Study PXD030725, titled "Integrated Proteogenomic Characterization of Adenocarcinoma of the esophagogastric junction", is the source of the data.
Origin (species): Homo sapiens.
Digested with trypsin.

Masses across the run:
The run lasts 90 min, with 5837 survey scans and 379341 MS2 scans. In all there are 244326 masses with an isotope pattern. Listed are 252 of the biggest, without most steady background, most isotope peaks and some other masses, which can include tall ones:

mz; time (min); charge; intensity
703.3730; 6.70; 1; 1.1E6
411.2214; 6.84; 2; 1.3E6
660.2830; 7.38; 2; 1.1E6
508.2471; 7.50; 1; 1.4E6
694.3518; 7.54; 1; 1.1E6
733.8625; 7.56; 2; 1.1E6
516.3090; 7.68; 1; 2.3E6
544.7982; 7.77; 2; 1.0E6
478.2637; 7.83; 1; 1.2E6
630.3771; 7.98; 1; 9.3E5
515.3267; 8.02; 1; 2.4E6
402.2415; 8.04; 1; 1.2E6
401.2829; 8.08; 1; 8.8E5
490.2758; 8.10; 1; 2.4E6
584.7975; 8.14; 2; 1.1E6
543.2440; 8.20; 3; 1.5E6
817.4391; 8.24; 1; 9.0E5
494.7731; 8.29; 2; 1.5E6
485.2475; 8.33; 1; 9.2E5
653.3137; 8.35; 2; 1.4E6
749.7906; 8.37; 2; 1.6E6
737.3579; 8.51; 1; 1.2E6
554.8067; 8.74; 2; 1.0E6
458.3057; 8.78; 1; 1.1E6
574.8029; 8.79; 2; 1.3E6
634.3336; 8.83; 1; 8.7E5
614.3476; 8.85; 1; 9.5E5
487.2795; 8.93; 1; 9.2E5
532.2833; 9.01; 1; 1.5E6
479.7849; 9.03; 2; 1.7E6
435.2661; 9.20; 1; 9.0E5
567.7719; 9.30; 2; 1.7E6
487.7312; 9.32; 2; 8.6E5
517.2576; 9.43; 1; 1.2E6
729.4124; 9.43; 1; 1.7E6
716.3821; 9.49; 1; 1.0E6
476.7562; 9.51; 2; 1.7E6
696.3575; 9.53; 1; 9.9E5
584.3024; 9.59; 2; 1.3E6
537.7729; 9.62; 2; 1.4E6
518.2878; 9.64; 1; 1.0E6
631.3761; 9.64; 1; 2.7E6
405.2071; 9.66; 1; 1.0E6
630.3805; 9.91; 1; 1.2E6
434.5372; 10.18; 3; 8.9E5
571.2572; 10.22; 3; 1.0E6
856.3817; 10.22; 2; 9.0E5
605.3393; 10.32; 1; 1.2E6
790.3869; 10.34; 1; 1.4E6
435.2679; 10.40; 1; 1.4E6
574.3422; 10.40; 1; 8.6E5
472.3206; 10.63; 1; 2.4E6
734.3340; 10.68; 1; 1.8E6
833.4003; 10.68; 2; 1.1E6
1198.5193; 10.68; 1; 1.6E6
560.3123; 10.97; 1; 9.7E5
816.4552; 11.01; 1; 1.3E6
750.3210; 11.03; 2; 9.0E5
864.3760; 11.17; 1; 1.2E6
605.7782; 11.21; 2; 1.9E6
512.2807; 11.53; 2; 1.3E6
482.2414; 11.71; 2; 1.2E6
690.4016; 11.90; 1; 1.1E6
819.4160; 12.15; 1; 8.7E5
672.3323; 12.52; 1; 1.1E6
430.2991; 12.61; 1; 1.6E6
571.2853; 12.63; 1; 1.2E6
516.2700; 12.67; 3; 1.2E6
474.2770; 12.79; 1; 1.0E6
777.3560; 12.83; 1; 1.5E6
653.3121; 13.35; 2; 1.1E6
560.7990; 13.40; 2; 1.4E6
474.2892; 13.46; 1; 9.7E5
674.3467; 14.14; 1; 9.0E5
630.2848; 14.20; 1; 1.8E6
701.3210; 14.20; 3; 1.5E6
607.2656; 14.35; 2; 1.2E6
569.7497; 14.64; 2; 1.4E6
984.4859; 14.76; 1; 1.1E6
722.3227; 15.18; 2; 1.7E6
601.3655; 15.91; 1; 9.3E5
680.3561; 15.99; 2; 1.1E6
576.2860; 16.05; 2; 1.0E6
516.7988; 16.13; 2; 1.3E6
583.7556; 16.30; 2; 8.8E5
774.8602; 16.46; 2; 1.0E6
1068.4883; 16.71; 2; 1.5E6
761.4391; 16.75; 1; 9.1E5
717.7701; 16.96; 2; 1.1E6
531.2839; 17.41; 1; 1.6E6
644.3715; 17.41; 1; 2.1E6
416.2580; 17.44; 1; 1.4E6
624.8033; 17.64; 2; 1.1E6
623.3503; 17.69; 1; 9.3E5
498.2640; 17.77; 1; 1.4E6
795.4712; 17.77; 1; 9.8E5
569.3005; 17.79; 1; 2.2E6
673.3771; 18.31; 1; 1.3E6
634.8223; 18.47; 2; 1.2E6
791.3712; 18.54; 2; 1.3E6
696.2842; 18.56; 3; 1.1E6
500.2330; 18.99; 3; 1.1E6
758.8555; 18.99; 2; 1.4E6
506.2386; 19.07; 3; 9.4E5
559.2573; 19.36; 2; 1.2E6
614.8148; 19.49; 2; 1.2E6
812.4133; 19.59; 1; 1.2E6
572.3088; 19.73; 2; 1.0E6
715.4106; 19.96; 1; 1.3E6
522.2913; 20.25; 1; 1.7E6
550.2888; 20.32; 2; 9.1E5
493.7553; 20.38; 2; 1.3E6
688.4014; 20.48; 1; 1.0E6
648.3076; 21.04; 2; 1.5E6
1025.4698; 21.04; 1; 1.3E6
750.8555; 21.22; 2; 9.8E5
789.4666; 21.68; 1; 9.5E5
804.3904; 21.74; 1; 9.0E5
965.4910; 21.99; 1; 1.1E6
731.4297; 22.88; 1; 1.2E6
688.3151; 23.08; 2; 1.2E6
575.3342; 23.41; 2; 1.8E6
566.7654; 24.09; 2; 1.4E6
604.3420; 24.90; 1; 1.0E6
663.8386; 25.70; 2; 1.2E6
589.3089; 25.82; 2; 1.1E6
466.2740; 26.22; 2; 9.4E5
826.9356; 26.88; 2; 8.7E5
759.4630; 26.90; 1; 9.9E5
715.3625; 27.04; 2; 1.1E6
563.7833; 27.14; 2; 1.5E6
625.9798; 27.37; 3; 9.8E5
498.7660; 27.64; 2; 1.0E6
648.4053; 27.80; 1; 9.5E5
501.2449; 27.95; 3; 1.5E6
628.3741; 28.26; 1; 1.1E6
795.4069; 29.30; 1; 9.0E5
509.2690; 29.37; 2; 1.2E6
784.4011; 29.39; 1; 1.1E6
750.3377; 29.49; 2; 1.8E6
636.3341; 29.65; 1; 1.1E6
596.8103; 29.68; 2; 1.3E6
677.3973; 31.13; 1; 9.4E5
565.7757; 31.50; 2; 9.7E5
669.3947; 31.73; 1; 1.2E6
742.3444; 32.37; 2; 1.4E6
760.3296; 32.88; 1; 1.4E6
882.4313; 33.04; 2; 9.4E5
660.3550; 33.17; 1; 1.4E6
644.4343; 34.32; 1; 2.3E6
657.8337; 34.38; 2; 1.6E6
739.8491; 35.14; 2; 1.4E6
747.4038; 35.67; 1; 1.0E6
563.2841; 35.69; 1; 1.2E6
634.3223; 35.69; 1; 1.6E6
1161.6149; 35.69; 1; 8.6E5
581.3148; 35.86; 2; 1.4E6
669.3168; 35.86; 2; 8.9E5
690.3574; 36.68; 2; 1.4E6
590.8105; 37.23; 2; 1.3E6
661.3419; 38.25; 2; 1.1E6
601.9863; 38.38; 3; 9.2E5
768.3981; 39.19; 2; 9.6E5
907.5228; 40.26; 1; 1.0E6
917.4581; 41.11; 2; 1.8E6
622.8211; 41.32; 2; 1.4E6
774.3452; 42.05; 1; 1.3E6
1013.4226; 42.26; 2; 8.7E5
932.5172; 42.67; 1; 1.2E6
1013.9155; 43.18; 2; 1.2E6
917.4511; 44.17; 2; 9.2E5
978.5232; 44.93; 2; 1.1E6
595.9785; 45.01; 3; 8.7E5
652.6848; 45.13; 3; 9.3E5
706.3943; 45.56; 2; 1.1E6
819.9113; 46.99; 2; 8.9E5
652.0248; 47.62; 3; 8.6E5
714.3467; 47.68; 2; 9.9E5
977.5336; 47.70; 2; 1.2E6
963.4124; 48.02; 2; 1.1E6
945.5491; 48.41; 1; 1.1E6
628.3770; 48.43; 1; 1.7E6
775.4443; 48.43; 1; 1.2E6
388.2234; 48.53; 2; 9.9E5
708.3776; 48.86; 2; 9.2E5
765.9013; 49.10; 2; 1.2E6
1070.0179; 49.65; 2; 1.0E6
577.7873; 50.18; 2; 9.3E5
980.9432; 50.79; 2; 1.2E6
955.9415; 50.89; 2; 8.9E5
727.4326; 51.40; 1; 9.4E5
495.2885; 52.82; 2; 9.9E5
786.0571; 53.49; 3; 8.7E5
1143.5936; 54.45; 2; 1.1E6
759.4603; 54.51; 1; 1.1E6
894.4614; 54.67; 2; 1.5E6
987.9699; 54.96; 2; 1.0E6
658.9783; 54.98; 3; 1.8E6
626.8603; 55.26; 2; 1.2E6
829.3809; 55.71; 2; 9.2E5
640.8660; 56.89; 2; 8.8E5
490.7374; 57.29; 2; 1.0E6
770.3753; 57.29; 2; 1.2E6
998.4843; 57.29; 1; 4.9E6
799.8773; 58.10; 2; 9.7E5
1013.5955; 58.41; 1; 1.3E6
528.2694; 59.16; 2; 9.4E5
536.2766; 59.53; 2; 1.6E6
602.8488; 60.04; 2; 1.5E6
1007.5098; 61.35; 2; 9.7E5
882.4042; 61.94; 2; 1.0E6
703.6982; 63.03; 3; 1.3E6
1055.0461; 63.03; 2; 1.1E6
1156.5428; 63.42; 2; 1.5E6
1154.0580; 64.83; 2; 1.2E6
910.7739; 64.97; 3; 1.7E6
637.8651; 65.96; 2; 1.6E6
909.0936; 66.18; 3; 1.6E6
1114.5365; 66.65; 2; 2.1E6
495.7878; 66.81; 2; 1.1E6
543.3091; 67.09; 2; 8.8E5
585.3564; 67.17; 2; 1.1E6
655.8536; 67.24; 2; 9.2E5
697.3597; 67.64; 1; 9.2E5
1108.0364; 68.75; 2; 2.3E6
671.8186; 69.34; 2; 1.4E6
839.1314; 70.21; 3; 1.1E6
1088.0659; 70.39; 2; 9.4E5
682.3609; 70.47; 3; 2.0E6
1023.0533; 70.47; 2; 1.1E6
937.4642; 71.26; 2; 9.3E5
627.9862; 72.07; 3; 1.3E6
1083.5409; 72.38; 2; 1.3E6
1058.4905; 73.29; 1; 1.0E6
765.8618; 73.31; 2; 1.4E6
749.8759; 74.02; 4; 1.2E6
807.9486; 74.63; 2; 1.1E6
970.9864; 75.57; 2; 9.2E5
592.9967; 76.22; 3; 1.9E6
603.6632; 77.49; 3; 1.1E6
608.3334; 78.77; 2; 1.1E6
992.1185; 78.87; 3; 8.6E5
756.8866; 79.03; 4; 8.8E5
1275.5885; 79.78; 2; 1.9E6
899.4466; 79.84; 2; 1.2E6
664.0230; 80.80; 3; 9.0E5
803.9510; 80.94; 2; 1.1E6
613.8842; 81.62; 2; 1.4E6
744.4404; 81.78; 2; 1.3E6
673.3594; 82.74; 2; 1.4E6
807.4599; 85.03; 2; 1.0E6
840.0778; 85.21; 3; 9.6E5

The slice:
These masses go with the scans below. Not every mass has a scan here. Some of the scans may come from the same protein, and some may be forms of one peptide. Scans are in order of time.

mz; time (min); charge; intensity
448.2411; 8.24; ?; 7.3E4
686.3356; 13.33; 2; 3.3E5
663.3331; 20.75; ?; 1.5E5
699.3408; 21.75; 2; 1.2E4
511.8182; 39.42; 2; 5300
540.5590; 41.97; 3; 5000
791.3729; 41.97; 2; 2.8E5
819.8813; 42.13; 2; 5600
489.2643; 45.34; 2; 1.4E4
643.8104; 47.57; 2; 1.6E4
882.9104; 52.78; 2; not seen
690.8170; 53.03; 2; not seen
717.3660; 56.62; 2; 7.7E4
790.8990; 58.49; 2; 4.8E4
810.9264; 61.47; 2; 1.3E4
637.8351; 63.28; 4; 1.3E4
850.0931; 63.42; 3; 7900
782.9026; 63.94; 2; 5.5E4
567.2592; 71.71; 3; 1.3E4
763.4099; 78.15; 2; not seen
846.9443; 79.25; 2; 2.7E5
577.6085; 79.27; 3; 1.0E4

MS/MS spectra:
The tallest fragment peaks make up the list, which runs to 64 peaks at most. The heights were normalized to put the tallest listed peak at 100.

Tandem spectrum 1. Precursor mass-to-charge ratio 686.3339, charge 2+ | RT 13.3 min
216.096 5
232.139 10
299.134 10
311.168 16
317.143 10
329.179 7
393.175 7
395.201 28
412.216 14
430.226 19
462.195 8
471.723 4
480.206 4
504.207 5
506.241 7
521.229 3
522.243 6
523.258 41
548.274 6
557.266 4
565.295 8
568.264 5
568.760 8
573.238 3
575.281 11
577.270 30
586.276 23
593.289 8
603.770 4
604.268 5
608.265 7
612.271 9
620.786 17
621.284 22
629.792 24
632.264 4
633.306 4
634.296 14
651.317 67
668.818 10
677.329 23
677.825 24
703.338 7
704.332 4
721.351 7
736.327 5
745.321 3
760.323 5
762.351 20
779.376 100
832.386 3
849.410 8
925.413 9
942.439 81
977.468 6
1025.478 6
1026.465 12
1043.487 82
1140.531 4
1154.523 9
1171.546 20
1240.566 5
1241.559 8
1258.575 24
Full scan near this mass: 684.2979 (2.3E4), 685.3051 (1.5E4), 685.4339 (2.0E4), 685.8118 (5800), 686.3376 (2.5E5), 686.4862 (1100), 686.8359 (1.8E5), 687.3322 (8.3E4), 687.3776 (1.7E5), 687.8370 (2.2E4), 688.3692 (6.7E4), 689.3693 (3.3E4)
Proposed sequence: ISQTYQQQYGR (0.99)
Matched peaks:
- y2, 232.14
- y3, 395.20
- y4, 523.26
- y5, 651.32
- y6, 779.38
- y7, 942.44
- y7++, 471.72
- y8, 1043.49
- y8++, 522.24
- y9, 1171.55
- y9++, 586.28
- y10, 1258.58
- y10++, 629.79
- b3, 329.18
- b4, 430.23
- b5, 593.29
- b6, 721.35
- b7, 849.41
- b8, 977.47
- b9, 1140.53
- y4-NH3, 506.24
- y5-NH3, 634.30
- y6-NH3, 762.35
- y7-NH3, 925.41
- y8-H2O, 1025.48
- y8-NH3, 1026.47
- y9-NH3, 1154.52
- y9-H2O++, 577.27
- y10-H2O, 1240.57
- y10-NH3, 1241.56
- y10-H2O++, 620.79
- y10-NH3++, 621.28
- b3-H2O, 311.17
- b4-H2O, 412.22
- b5-H2O, 575.28
- b6-H2O, 703.34
- b6-NH3, 704.33
- b7-NH3, 832.39
- a5, 565.30
- precursor-H2O++, 677.33
- precursor-NH3++, 677.83
- int(SQ), 216.10
- int(SQT-H2O), 299.13
- int(SQT), 317.14
- int(QTY), 393.18
- int(SQTY), 480.21
- int(QTYQ), 521.23

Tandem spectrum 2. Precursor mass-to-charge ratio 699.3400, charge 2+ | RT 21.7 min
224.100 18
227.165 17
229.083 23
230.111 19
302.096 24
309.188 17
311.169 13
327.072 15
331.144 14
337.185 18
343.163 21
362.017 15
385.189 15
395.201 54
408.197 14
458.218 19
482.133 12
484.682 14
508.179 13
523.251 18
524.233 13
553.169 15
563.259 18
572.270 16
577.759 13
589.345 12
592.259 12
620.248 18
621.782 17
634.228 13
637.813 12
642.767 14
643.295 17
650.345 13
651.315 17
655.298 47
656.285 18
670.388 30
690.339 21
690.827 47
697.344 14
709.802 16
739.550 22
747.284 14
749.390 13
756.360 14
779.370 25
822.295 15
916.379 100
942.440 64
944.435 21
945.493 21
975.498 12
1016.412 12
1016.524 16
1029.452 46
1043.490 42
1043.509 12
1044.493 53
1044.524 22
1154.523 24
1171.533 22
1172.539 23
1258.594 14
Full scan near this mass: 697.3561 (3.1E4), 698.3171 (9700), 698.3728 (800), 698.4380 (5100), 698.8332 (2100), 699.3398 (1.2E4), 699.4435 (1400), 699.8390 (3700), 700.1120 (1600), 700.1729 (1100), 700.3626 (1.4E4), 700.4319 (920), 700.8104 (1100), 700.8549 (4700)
Compared with scan 1, the neutral mass is about 26.01 Da heavier. Shared peaks include scan 1's y3, y4, y5, y6, y7, y8, y9 and y10.
Proposed sequence: [Delta:H(2)C(2)]-ISQTYQQQYGR (0.80)
Matched peaks:
- y3, 395.20
- y4, 523.25
- y5, 651.32
- y6, 779.37
- y7, 942.44
- y8, 1043.49
- y9, 1171.53
- y10, 1258.59
- y9-NH3, 1154.52
- y9-NH3++, 577.76
- b3-H2O, 337.19
- precursor-H2O++, 690.34
- precursor-NH3++, 690.83
- y8 isotope, 1044.49
- y9 isotope, 1172.54

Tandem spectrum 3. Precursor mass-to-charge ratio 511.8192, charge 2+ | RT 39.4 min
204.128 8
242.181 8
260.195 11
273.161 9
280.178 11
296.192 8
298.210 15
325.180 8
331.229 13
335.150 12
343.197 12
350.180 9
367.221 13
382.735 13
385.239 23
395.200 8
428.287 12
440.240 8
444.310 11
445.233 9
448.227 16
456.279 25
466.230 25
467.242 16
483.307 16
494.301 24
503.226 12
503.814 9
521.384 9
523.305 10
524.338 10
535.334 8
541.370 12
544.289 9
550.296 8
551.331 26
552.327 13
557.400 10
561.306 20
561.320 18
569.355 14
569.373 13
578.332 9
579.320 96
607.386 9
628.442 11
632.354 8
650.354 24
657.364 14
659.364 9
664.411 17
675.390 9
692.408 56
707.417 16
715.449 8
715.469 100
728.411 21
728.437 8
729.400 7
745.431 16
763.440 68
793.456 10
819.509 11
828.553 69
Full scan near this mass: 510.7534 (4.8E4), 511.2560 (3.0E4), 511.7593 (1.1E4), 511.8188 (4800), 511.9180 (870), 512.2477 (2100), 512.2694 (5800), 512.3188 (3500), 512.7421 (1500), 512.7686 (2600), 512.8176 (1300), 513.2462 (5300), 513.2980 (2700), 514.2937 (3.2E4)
Proposed sequence: GHLSAILAIK (0.99)
Matched peaks:
- y2, 260.20
- y3, 331.23
- y4, 444.31
- y5, 557.40
- y6, 628.44
- y7, 715.47
- y8, 828.55
- y9++, 483.31
- b4, 395.20
- b5, 466.23
- b6, 579.32
- b7, 692.41
- b8, 763.44
- b5-H2O, 448.23
- b6-H2O, 561.32
- b8-H2O, 745.43
- a3, 280.18
- a7, 664.41
- int(AIL), 298.21
- int(LSAI), 385.24

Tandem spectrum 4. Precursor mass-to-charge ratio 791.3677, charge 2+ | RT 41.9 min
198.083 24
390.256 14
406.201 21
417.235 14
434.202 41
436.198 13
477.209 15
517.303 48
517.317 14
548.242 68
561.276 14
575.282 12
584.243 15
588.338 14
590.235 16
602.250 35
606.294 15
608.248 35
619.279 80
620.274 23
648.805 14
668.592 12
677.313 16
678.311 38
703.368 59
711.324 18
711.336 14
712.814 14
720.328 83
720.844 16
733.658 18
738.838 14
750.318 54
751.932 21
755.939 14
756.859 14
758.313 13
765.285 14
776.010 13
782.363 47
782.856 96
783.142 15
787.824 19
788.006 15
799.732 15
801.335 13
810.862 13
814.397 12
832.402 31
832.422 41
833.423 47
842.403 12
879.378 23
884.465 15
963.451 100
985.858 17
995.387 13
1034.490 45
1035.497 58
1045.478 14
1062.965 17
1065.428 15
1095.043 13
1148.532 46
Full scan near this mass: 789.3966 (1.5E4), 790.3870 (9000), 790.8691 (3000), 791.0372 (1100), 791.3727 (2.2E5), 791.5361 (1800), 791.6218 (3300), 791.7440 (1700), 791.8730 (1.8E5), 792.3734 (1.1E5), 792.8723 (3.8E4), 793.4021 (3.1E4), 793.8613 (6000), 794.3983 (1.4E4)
Proposed sequence: AASGFNAMEDAQTLR (0.99)
Matched peaks:
- y4, 517.30
- y5, 588.34
- y6, 703.37
- y7, 832.42
- y8, 963.45
- y9, 1034.49
- y10, 1148.53
- y13++, 720.33
- b5, 434.20
- b6, 548.24
- b7, 619.28
- b8, 750.32
- b11, 1065.43
- y7-H2O, 814.40
- y13-H2O++, 711.32
- b7-NH3, 602.25
- precursor-H2O++, 782.36
- precursor-NH3++, 782.86
- y9 isotope, 1035.50

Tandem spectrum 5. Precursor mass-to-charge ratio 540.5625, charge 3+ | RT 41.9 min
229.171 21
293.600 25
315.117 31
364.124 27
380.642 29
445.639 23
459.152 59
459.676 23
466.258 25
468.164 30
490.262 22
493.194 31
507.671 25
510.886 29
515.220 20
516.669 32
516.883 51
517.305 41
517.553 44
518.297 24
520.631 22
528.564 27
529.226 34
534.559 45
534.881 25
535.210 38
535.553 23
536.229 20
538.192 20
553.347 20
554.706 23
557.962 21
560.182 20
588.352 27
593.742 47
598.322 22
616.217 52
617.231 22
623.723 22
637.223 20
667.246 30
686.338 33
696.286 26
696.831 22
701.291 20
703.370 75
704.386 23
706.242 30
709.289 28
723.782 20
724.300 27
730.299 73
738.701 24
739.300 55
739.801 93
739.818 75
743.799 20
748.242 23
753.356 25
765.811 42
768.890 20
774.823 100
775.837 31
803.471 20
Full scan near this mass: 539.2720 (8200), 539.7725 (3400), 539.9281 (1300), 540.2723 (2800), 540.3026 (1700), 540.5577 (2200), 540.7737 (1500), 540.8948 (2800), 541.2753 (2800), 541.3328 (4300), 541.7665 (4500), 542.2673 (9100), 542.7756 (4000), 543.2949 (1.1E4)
Proposed sequence: AASGFNAMEDAQTLR + a calcium ion in place of two protons (+37.947 Da) (site open) (0.40)
Matched peaks:
- y4, 517.31
- y5, 588.35
- y6, 703.37
- y10++, 593.74
- y13++, 739.30
- y14++, 774.82
- y14+++, 516.88
- y6-NH3, 686.34
- y13-H2O++, 730.30
- y14-H2O++, 765.81
- precursor-H2O+++, 534.56
- precursor-NH3+++, 534.88
- y13++ isotope, 739.80

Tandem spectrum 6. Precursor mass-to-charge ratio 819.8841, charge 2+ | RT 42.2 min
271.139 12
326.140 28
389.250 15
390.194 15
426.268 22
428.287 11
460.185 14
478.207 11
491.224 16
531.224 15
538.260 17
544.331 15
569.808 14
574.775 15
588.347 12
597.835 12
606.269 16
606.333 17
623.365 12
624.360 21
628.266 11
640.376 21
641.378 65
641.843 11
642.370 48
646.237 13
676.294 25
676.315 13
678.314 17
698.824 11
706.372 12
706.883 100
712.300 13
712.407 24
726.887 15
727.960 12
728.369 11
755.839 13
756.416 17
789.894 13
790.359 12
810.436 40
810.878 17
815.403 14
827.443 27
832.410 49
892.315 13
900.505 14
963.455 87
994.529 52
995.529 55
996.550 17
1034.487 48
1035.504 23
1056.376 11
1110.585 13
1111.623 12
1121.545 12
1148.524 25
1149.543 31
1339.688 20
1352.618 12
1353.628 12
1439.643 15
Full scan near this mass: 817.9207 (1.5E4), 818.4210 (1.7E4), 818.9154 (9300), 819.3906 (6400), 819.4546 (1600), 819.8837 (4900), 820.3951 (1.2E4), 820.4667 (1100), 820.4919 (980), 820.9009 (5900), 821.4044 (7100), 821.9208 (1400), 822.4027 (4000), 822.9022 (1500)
Against scan 4, the neutral mass is about 57.03 Da heavier. Shared peaks include scan 4's y5, y7, y8, y9 and y10. Shifted by that mass: that scan's b5 to 491.22, b7 to 676.32.
Proposed sequence: [Carbamidomethyl]-AASGFNAMEDAQTLR (0.85)
Matched peaks:
- y3, 389.25
- y5, 588.35
- y7, 832.41
- y8, 963.46
- y9, 1034.49
- y10, 1148.52
- y10++, 574.78
- y12, 1352.62
- y13, 1439.64
- y14++, 755.84
- b5, 491.22
- b7, 676.32
- y7-NH3, 815.40
- b4-H2O, 326.14
- precursor-H2O++, 810.88
- y12 isotope, 1353.63

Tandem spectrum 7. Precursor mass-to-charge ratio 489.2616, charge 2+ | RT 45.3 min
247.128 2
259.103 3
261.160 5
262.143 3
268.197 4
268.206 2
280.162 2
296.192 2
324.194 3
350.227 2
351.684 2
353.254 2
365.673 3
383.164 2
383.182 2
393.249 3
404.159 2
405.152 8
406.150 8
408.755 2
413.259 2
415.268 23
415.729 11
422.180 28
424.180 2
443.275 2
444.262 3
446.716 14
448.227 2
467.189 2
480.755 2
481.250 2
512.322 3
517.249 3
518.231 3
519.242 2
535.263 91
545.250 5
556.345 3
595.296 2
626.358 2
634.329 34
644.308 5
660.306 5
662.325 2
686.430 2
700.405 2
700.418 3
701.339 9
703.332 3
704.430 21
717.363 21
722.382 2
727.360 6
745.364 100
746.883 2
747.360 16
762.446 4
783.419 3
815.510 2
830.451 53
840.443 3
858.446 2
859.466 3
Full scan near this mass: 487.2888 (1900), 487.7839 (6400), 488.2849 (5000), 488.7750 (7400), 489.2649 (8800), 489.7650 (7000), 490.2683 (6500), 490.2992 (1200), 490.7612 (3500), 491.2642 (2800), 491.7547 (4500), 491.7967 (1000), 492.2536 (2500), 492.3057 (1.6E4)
Proposed sequence: FLT[Dehydrated]VLC[Carbamidomethyl]SR (0.90)
Matched peaks:
- y3, 422.18
- y4, 535.26
- y5, 634.33
- y6, 717.36
- y7, 830.45
- y7++, 415.73
- b2, 261.16
- b5, 556.35
- y3-NH3, 405.15
- y4-H2O, 517.25
- y4-NH3, 518.23
- precursor-NH3++, 480.76

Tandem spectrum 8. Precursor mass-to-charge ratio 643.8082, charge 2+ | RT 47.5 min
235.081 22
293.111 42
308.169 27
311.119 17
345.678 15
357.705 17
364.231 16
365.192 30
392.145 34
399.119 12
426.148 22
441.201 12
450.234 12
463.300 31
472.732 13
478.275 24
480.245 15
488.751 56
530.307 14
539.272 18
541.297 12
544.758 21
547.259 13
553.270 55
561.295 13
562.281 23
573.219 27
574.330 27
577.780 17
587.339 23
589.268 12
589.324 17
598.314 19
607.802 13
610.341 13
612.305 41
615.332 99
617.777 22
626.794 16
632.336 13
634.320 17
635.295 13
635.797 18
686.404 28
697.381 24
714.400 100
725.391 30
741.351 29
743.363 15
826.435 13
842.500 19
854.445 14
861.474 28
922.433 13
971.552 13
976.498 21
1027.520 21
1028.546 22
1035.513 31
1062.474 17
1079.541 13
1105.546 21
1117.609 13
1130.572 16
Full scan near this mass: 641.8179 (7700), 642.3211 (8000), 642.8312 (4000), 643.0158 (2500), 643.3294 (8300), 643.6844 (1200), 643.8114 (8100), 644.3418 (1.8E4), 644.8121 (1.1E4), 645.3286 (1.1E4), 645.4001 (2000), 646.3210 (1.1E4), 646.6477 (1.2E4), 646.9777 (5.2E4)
Proposed sequence: NHLLHVFDEY (0.99)
Matched peaks:
- y2, 311.12
- y3, 426.15
- y4, 573.22
- y7, 922.43
- y8, 1035.51
- b3, 365.19
- b4, 478.28
- b5, 615.33
- b5++, 308.17
- b6, 714.40
- b6++, 357.71
- b7, 861.47
- b8, 976.50
- b8++, 488.75
- b9, 1105.55
- b9++, 553.27
- y2-H2O, 293.11
- y9-H2O++, 577.78
- b2-NH3, 235.08
- b5-NH3, 598.31
- b6-NH3, 697.38
- b8-NH3++, 480.25
- b9-NH3++, 544.76
- a5, 587.34
- a6, 686.40
- precursor-NH3++, 635.30
- int(HLL), 364.23
- int(FDE), 392.15
- int(LLHV), 463.30
- precursor-NH3++ isotope, 635.80

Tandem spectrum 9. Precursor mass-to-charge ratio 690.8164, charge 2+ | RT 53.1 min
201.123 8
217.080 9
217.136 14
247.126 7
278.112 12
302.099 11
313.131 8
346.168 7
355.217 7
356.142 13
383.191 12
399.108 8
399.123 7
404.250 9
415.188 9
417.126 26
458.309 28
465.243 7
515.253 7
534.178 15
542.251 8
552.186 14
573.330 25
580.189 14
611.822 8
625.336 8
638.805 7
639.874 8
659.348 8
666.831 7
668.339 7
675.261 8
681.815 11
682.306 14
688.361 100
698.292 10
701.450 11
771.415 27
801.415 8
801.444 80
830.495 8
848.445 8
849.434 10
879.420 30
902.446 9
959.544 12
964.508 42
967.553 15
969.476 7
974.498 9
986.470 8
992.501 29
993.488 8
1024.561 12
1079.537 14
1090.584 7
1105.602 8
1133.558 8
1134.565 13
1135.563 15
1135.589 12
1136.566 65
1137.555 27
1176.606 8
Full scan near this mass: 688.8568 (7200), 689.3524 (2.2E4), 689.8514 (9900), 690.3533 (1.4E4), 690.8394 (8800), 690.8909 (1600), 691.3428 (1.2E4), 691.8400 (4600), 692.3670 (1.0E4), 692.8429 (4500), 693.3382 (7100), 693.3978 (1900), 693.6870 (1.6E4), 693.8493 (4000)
Proposed sequence: DEGN[Deamidated]YLDDALVR (0.99)
Matched peaks:
- y4, 458.31
- y5, 573.33
- y6, 688.36
- y7, 801.44
- y8, 964.51
- y9, 1079.54
- y10, 1136.57
- b3, 302.10
- b4, 417.13
- b5, 580.19
- b4-H2O, 399.11
- b6-H2O, 675.26
- a2, 217.08
- precursor-H2O++, 681.82
- precursor-NH3++, 682.31

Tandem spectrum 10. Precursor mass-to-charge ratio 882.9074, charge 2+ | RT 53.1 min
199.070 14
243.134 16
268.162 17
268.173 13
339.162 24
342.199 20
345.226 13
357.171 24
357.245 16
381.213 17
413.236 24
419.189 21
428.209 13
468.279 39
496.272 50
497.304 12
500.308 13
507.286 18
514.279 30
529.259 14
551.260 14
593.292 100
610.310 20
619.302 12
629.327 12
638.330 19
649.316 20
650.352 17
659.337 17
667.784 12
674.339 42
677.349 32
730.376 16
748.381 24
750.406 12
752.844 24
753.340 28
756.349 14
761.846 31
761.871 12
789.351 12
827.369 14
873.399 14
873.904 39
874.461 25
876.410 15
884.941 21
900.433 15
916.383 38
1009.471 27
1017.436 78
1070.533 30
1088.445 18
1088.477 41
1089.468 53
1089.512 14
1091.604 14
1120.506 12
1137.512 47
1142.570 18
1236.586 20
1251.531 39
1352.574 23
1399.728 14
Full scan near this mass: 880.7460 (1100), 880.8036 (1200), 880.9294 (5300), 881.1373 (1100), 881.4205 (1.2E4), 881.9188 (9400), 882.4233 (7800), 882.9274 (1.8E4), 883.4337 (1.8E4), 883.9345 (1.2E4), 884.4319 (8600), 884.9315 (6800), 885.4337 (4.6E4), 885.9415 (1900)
Proposed sequence: IEVATYATC[Carbamidomethyl]YPDFSK (0.99)
Matched peaks:
- y3, 381.21
- y5, 593.29
- y6, 756.35
- y7, 916.38
- y8, 1017.44
- y9, 1088.48
- y10, 1251.53
- y11, 1352.57
- y13++, 761.85
- b2, 243.13
- b3, 342.20
- b4, 413.24
- b5, 514.28
- b6, 677.35
- b7, 748.38
- b9, 1009.47
- y11-H2O++, 667.78
- y13-H2O++, 752.84
- y13-NH3++, 753.34
- b5-H2O, 496.27
- b6-H2O, 659.34
- b7-H2O, 730.38
- precursor-H2O++, 873.90

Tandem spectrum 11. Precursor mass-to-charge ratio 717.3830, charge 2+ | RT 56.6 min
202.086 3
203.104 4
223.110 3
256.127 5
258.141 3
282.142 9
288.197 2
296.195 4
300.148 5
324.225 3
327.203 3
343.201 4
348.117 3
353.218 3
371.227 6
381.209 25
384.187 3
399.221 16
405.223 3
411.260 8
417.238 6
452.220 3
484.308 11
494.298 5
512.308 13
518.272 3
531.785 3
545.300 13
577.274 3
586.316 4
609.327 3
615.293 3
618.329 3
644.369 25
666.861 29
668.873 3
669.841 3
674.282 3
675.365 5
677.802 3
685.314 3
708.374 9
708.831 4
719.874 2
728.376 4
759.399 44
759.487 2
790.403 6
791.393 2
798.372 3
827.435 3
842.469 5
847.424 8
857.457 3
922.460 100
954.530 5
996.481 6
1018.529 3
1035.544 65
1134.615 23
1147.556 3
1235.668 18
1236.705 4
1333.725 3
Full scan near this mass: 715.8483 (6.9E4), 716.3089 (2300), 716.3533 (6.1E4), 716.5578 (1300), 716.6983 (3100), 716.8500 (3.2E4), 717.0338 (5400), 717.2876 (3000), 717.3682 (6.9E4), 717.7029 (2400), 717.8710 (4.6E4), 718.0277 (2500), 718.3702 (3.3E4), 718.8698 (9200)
Proposed sequence: TPTVLYDVQELR (0.99)
Matched peaks:
- y3, 417.24
- y4, 545.30
- y5, 644.37
- y6, 759.40
- y7, 922.46
- y8, 1035.54
- y8++, 518.27
- y9, 1134.62
- y10, 1235.67
- y10++, 618.33
- y11++, 666.86
- b4, 399.22
- b5, 512.31
- b6, 675.37
- b7, 790.40
- y8-NH3, 1018.53
- y10-H2O++, 609.33
- b3-H2O, 282.14
- b4-H2O, 381.21
- b5-H2O, 494.30
- a4, 371.23
- a5, 484.31
- precursor-H2O++, 708.37
- int(PTVL), 411.26

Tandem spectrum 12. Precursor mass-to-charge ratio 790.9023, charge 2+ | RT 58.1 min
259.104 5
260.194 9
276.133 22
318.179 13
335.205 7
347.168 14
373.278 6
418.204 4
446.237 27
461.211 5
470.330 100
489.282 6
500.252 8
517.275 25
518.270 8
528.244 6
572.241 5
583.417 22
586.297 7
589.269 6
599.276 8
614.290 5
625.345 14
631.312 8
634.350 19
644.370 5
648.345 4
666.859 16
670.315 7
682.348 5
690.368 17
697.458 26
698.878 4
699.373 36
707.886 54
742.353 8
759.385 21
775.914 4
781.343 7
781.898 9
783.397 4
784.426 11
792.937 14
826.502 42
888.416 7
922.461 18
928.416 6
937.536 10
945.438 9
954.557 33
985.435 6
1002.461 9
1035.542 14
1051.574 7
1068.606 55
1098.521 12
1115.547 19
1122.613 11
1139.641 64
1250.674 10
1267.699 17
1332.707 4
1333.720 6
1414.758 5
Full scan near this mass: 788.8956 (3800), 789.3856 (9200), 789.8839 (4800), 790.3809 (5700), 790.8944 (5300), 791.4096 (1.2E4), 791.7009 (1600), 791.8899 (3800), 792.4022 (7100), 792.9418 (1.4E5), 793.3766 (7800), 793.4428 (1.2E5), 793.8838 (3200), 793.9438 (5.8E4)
Against scan 11, this peptide measures about 147.04 Da heavier. Recurring here: scan 11's y5, y7, y8, y8++ and y11++.
Proposed sequence: M[Oxidation]TPTVLYDVQELR (0.90)
Matched peaks:
- y5, 644.37
- y7, 922.46
- y8, 1035.54
- y8++, 518.27
- y11, 1332.71
- y11++, 666.86
- b5-H2O, 528.24
- precursor-H2O++, 781.90
- y11 isotope, 1333.72

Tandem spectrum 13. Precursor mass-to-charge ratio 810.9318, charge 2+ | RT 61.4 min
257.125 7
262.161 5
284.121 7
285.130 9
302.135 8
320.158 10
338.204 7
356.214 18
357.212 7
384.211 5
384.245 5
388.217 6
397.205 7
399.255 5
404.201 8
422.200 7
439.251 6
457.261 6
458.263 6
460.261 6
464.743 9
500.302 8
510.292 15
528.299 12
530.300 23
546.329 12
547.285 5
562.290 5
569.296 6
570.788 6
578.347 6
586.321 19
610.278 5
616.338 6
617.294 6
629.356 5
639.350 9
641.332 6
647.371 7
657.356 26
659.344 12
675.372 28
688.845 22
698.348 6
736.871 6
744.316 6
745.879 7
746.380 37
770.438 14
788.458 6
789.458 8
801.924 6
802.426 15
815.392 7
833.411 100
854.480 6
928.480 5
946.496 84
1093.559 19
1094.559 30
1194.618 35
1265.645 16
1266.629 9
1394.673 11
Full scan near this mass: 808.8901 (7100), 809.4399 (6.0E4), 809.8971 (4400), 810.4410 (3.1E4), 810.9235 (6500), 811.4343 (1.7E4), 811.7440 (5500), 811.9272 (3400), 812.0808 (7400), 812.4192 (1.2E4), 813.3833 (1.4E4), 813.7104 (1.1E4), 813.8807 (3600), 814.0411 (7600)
Proposed sequence: LLEATFLSSEAANVR (0.99)
Matched peaks:
- y5, 530.30
- y6, 659.34
- y7, 746.38
- y8, 833.41
- y9, 946.50
- y10, 1093.56
- y10++, 547.29
- y11, 1194.62
- y12, 1265.65
- y13, 1394.67
- b3, 356.21
- b5, 528.30
- b6, 675.37
- b7, 788.46
- y6-H2O, 641.33
- y8-H2O, 815.39
- y9-H2O, 928.48
- y9-H2O++, 464.74
- y13-H2O++, 688.85
- y14-NH3++, 745.88
- b3-H2O, 338.20
- b5-H2O, 510.29
- b6-H2O, 657.36
- b7-H2O, 770.44
- a6, 647.37
- precursor-H2O++, 801.92
- precursor-NH3++, 802.43
- int(AAN), 257.13
- int(EAT-H2O), 284.12
- int(EAT), 302.14
- int(ATF), 320.16

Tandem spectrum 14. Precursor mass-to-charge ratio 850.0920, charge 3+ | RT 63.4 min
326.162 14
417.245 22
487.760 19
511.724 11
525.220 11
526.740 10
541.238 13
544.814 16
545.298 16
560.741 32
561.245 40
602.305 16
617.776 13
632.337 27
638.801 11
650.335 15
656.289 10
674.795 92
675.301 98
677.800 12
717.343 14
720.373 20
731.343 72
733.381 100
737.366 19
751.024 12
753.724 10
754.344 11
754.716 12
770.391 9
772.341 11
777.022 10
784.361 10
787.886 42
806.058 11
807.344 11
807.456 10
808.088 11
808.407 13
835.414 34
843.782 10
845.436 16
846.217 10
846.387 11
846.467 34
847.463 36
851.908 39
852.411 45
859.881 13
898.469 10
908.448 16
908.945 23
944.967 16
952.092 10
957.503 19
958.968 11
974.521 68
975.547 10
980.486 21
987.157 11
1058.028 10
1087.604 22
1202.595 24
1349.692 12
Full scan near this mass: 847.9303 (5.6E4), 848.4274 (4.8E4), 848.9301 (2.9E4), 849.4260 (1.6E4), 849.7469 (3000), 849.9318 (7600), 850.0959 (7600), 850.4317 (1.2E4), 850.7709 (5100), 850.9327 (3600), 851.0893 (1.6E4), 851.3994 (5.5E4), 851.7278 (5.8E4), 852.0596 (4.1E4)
Proposed sequence: LDGHC[Carbamidomethyl]HSELAIDIIQITSQAQAK (0.90)
Matched peaks:
- y4, 417.25
- y5, 545.30
- y6, 632.34
- y7, 733.38
- y8, 846.47
- y9, 974.52
- y9++, 487.76
- y10, 1087.60
- b9++, 525.22
- b10++, 560.74
- b12++, 674.80
- b13++, 731.34
- b14++, 787.89
- b15++, 851.91
- b16++, 908.45
- b17++, 958.97
- y9-NH3, 957.50
- b19-NH3++, 1058.03
- b10++ isotope, 561.25
- b12++ isotope, 675.30
- y8 isotope, 847.46
- b15++ isotope, 852.41
- b16++ isotope, 908.95

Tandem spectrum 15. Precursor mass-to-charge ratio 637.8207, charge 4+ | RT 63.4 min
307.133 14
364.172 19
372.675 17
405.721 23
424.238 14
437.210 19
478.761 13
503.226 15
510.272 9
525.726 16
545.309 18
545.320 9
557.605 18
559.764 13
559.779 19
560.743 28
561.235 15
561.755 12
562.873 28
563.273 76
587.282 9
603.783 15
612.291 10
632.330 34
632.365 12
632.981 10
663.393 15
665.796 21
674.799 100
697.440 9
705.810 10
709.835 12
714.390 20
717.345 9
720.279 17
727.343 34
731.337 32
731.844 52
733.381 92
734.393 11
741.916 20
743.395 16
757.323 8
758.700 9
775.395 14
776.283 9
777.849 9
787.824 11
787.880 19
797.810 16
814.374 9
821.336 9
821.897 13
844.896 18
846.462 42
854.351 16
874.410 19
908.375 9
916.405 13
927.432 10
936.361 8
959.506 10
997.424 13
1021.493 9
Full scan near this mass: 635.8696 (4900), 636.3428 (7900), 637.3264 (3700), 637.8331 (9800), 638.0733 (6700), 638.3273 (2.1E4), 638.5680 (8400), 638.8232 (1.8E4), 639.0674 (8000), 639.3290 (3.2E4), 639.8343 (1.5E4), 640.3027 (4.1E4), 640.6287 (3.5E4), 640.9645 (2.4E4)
The same neutral mass as scan 14, in a different charge state and at about the same time. Recurring here: that scan's b10++, b12++, b13++, b14++, y5, y6, y7 and y8.
Proposed sequence: LDGHC[Carbamidomethyl]HSELAIDIIQITSQAQAK (0.90)
Matched peaks:
- y5, 545.31
- y6, 632.33
- y7, 733.38
- y8, 846.46
- b6, 720.28
- b8, 936.36
- b10++, 560.74
- b12++, 674.80
- b13++, 731.34
- b14++, 787.88
- y9-H2O++, 478.76
- y14-NH3++, 741.92
- b12-H2O++, 665.80
- b13++ isotope, 731.84

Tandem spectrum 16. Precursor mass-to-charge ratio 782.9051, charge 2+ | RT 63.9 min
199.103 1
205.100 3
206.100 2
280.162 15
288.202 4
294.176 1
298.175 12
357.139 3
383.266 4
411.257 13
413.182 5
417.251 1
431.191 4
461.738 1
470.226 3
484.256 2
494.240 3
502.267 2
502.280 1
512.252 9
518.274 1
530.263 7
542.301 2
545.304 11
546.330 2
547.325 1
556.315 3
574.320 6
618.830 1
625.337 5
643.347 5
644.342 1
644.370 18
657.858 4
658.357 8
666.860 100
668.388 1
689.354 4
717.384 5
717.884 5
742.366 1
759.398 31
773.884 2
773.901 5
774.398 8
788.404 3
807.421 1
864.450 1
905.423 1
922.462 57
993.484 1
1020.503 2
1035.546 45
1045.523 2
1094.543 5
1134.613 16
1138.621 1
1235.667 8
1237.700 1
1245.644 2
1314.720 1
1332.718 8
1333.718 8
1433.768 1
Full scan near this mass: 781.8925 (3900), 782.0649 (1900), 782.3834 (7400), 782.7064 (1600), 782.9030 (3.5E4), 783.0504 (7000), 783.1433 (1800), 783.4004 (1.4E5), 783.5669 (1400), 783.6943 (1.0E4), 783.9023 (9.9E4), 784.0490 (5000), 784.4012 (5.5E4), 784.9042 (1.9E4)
Relative to scan 12, this peptide measures about 15.99 Da lighter. Recurring here: that scan's y5, y7, y8, y8++, y11 and y11++.
Proposed sequence: MTPTVLYDVQELR (0.99)
Matched peaks:
- y2, 288.20
- y3, 417.25
- y4, 545.30
- y5, 644.37
- y6, 759.40
- y7, 922.46
- y7++, 461.74
- y8, 1035.55
- y8++, 518.27
- y9, 1134.61
- y10, 1235.67
- y11, 1332.72
- y11++, 666.86
- y12, 1433.77
- y12++, 717.38
- b4, 431.19
- b5, 530.26
- b6, 643.35
- b9, 1020.50
- y6-NH3, 742.37
- y7-NH3, 905.42
- y11-H2O, 1314.72
- y11-H2O++, 657.86
- y11-NH3++, 658.36
- b4-H2O, 413.18
- b5-H2O, 512.25
- b6-H2O, 625.34
- b7-H2O, 788.40
- a2, 205.10
- a5, 502.27
- precursor-H2O++, 773.90
- precursor-NH3++, 774.40
- int(PTV-H2O), 280.16
- int(PTV), 298.18
- int(PTVL), 411.26
- int(PTVLY), 574.32
- int(PTVLYD), 689.35
- y12++ isotope, 717.88
- y11 isotope, 1333.72

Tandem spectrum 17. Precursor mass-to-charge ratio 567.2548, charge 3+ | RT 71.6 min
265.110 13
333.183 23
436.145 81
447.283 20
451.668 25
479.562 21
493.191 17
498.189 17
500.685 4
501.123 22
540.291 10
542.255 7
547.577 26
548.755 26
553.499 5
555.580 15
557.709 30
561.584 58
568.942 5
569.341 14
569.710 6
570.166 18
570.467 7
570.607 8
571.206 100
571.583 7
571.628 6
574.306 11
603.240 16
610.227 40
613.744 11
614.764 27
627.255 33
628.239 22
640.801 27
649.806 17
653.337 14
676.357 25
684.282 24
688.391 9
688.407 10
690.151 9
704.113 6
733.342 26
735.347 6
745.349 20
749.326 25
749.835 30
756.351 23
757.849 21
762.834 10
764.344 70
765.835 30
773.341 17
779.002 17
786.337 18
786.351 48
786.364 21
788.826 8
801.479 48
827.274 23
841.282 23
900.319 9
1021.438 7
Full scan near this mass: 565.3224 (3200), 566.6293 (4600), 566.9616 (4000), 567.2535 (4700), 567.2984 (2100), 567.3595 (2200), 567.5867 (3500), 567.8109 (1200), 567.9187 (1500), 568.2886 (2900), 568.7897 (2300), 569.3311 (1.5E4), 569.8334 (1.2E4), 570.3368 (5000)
Proposed sequence: GAGTDEGC[Carbamidomethyl]LIEILASR and a calcium ion in place of two protons (+37.947 Da), position not fixed by the fragments (0.40)
Matched peaks:
- y3, 333.18
- y6, 688.39
- y7, 801.48
- y11++, 649.81
- y13++, 757.85
- y14++, 786.35
- y11-H2O++, 640.80
- y13-NH3++, 749.33
- precursor-NH3+++, 561.58

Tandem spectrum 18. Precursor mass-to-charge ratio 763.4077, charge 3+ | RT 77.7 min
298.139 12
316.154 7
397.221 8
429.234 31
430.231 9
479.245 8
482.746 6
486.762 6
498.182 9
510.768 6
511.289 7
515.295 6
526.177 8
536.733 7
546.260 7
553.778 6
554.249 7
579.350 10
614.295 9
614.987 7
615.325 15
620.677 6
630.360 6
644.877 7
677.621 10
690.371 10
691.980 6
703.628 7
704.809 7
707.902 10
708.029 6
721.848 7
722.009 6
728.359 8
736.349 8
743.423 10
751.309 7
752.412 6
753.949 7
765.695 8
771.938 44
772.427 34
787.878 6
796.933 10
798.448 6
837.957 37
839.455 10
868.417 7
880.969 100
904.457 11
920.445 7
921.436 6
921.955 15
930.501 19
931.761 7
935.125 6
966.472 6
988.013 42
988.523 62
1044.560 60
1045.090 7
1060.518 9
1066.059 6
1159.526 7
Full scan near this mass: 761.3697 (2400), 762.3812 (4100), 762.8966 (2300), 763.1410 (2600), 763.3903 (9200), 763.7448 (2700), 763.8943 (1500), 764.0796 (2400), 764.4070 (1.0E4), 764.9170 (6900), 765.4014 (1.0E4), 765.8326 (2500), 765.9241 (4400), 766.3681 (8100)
Proposed sequence: SILDVSMGAQEPSRPLFSLIK (0.90)
Matched peaks:
- y10++, 579.35
- y12++, 707.90
- y13++, 743.42
- y14++, 771.94
- y16++, 880.97
- y17++, 930.50
- y18++, 988.01
- y19++, 1044.56
- b4, 429.23
- b6, 615.33
- b7-H2O, 728.36
- y18++ isotope, 988.52

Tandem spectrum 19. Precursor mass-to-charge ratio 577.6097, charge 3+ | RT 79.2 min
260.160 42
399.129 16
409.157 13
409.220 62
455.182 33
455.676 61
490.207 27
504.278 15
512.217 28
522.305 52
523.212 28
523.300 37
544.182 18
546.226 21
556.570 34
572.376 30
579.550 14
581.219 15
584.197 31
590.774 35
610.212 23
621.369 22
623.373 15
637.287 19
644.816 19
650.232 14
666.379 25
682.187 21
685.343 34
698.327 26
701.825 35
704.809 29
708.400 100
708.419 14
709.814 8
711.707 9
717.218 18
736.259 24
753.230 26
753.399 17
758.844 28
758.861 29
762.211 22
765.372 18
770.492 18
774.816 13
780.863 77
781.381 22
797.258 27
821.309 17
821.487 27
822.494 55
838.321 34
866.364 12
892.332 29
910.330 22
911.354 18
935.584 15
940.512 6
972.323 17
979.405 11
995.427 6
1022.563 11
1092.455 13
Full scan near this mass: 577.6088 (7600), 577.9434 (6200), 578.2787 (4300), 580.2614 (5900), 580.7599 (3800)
Proposed sequence: GLGTDEDAIISVLAYR plus a calcium ion in place of two protons (+37.947 Da), site not determined (0.90)
Matched peaks:
- y3, 409.22
- y4, 522.31
- y5, 621.37
- y6, 708.40
- y7, 821.49
- y12++, 701.83
- y14++, 780.86
- b8, 797.26
- b9, 910.33
- b9-H2O, 892.33
- b11-H2O, 1092.46

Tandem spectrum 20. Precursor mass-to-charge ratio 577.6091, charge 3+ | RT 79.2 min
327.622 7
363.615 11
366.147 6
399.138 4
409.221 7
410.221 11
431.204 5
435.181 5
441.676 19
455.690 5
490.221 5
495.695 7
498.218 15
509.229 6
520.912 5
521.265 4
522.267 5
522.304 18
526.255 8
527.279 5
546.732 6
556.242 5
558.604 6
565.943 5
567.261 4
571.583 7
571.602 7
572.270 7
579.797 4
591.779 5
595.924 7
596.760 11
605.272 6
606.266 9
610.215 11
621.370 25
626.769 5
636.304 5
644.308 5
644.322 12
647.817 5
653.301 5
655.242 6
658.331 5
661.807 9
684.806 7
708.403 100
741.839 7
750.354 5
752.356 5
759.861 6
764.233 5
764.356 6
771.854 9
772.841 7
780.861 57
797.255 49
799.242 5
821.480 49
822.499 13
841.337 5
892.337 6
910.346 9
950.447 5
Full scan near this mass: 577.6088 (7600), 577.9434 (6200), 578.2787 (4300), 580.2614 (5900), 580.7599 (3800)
Same precursor as scan 19 and at about the same time. A modification may sit on another residue here, which would move the fragments between the two sites. Shared peaks include that scan's b8, b9, y3, y4, y5, y6, y7 and y14++.
Proposed sequence: GLGTDEDAIISVLAYR plus a calcium ion in place of two protons (+37.947 Da), site not determined (0.90)
Matched peaks:
- y3, 409.22
- y4, 522.30
- y5, 621.37
- y6, 708.40
- y7, 821.48
- y10++, 579.80
- y11++, 644.32
- y13++, 752.36
- y14++, 780.86
- y14+++, 520.91
- y15+++, 558.60
- b8, 797.26
- b9, 910.35
- y14-H2O++, 771.85
- b9-H2O, 892.34
- precursor-H2O+++, 571.60

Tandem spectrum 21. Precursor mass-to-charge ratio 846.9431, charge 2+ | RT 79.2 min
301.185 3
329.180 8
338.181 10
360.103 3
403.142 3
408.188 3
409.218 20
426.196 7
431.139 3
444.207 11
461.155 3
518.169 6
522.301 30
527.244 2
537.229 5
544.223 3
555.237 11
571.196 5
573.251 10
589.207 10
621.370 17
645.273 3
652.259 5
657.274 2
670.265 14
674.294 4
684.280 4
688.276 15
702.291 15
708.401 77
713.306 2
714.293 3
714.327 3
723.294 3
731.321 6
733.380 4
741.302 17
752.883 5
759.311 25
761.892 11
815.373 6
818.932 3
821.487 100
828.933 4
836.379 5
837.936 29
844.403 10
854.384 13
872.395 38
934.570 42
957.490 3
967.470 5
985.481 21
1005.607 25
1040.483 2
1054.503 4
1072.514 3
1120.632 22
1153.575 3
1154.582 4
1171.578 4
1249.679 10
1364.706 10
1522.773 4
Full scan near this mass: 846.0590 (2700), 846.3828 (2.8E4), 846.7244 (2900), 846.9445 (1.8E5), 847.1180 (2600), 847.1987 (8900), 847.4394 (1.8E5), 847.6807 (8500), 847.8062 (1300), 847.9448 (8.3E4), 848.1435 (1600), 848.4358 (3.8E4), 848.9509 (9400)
Against scan 20, this peptide measures about 37.93 Da lighter. Shared peaks include that scan's y3, y4, y5, y6 and y7. Moved by the same mass, divided by the ion's charge: that scan's b8 to 759.31, b9 to 872.40, y13++ to 733.38, y14++ to 761.89.
Proposed sequence: GLGTDEDAIISVLAYR (0.99)
Matched peaks:
- y2, 338.18
- y3, 409.22
- y4, 522.30
- y5, 621.37
- y6, 708.40
- y7, 821.49
- y8, 934.57
- y9, 1005.61
- y10, 1120.63
- y11, 1249.68
- y12, 1364.71
- y13++, 733.38
- y14, 1522.77
- y14++, 761.89
- b4, 329.18
- b5, 444.21
- b6, 573.25
- b7, 688.28
- b8, 759.31
- b9, 872.40
- b10, 985.48
- b11, 1072.51
- b12, 1171.58
- y14-H2O++, 752.88
- b5-H2O, 426.20
- b6-H2O, 555.24
- b7-H2O, 670.27
- b8-H2O, 741.30
- b9-H2O, 854.38
- b10-H2O, 967.47
- b11-H2O, 1054.50
- b12-H2O, 1153.58
- a4, 301.19
- a8, 731.32
- a9, 844.40
- a10, 957.49
- precursor-H2O++, 837.94
- int(DED), 360.10
- int(GTDE), 403.14
- int(DEDA), 431.14
- b12-H2O isotope, 1154.58

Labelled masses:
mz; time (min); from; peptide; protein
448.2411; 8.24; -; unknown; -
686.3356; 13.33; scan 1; ISQTYQQQYGR; ANXA4
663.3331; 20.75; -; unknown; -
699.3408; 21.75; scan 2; [Delta:H(2)C(2)]-ISQTYQQQYGR (uncertain); ANXA4, if the peptide is right
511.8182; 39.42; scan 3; GHLSAILAIK; TNFAIP2
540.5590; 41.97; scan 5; AASGFNAMEDAQTLR, carrying a calcium ion in place of two protons (+37.947 Da) at an undetermined site (only a guess); ANXA4, if the peptide is right
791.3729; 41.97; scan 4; AASGFNAMEDAQTLR; ANXA4
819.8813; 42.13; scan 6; [Carbamidomethyl]-AASGFNAMEDAQTLR; ANXA4
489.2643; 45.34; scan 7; FLT[Dehydrated]VLC[Carbamidomethyl]SR; ANXA4
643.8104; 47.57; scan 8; NHLLHVFDEY; ANXA4
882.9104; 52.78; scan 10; IEVATYATC[Carbamidomethyl]YPDFSK; TNFAIP2
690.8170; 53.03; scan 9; DEGN[Deamidated]YLDDALVR; ANXA4
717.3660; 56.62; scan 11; TPTVLYDVQELR; ANXA4
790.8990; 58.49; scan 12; M[Oxidation]TPTVLYDVQELR; ANXA4
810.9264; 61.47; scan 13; LLEATFLSSEAANVR; TNFAIP2
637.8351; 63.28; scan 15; LDGHC[Carbamidomethyl]HSELAIDIIQITSQAQAK; TNFAIP2
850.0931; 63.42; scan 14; LDGHC[Carbamidomethyl]HSELAIDIIQITSQAQAK; TNFAIP2
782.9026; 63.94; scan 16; MTPTVLYDVQELR; ANXA4
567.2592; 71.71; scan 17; GAGTDEGC[Carbamidomethyl]LIEILASR with a calcium ion in place of two protons (+37.947 Da); the site is not settled (only a guess); ANXA4, if the peptide is right
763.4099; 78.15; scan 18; SILDVSMGAQEPSRPLFSLIK; TNFAIP2
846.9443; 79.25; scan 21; GLGTDEDAIISVLAYR; ANXA4
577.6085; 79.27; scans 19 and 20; GLGTDEDAIISVLAYR + a calcium ion in place of two protons (+37.947 Da) (site open); ANXA4

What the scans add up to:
- Scans 1, 4, 6, 7, 8, 9, 11, 12, 16, 19, 20 and 21: 8 peptides of Annexin A4 (ANXA4, P09525). These scans cover residues 10-24, 29-44, 84-96, 124-134, 161-172, 193-200 and 203-212 of its 319 residues. Scans 2, 5 and 17 may belong here too.
- Scans 3, 10, 13, 14, 15 and 18: 5 peptides of Tumor necrosis factor alpha-induced protein 2 (TNFAIP2, Q03169). These scans cover residues 315-329, 352-374, 595-619 and 632-652 of its 654 residues.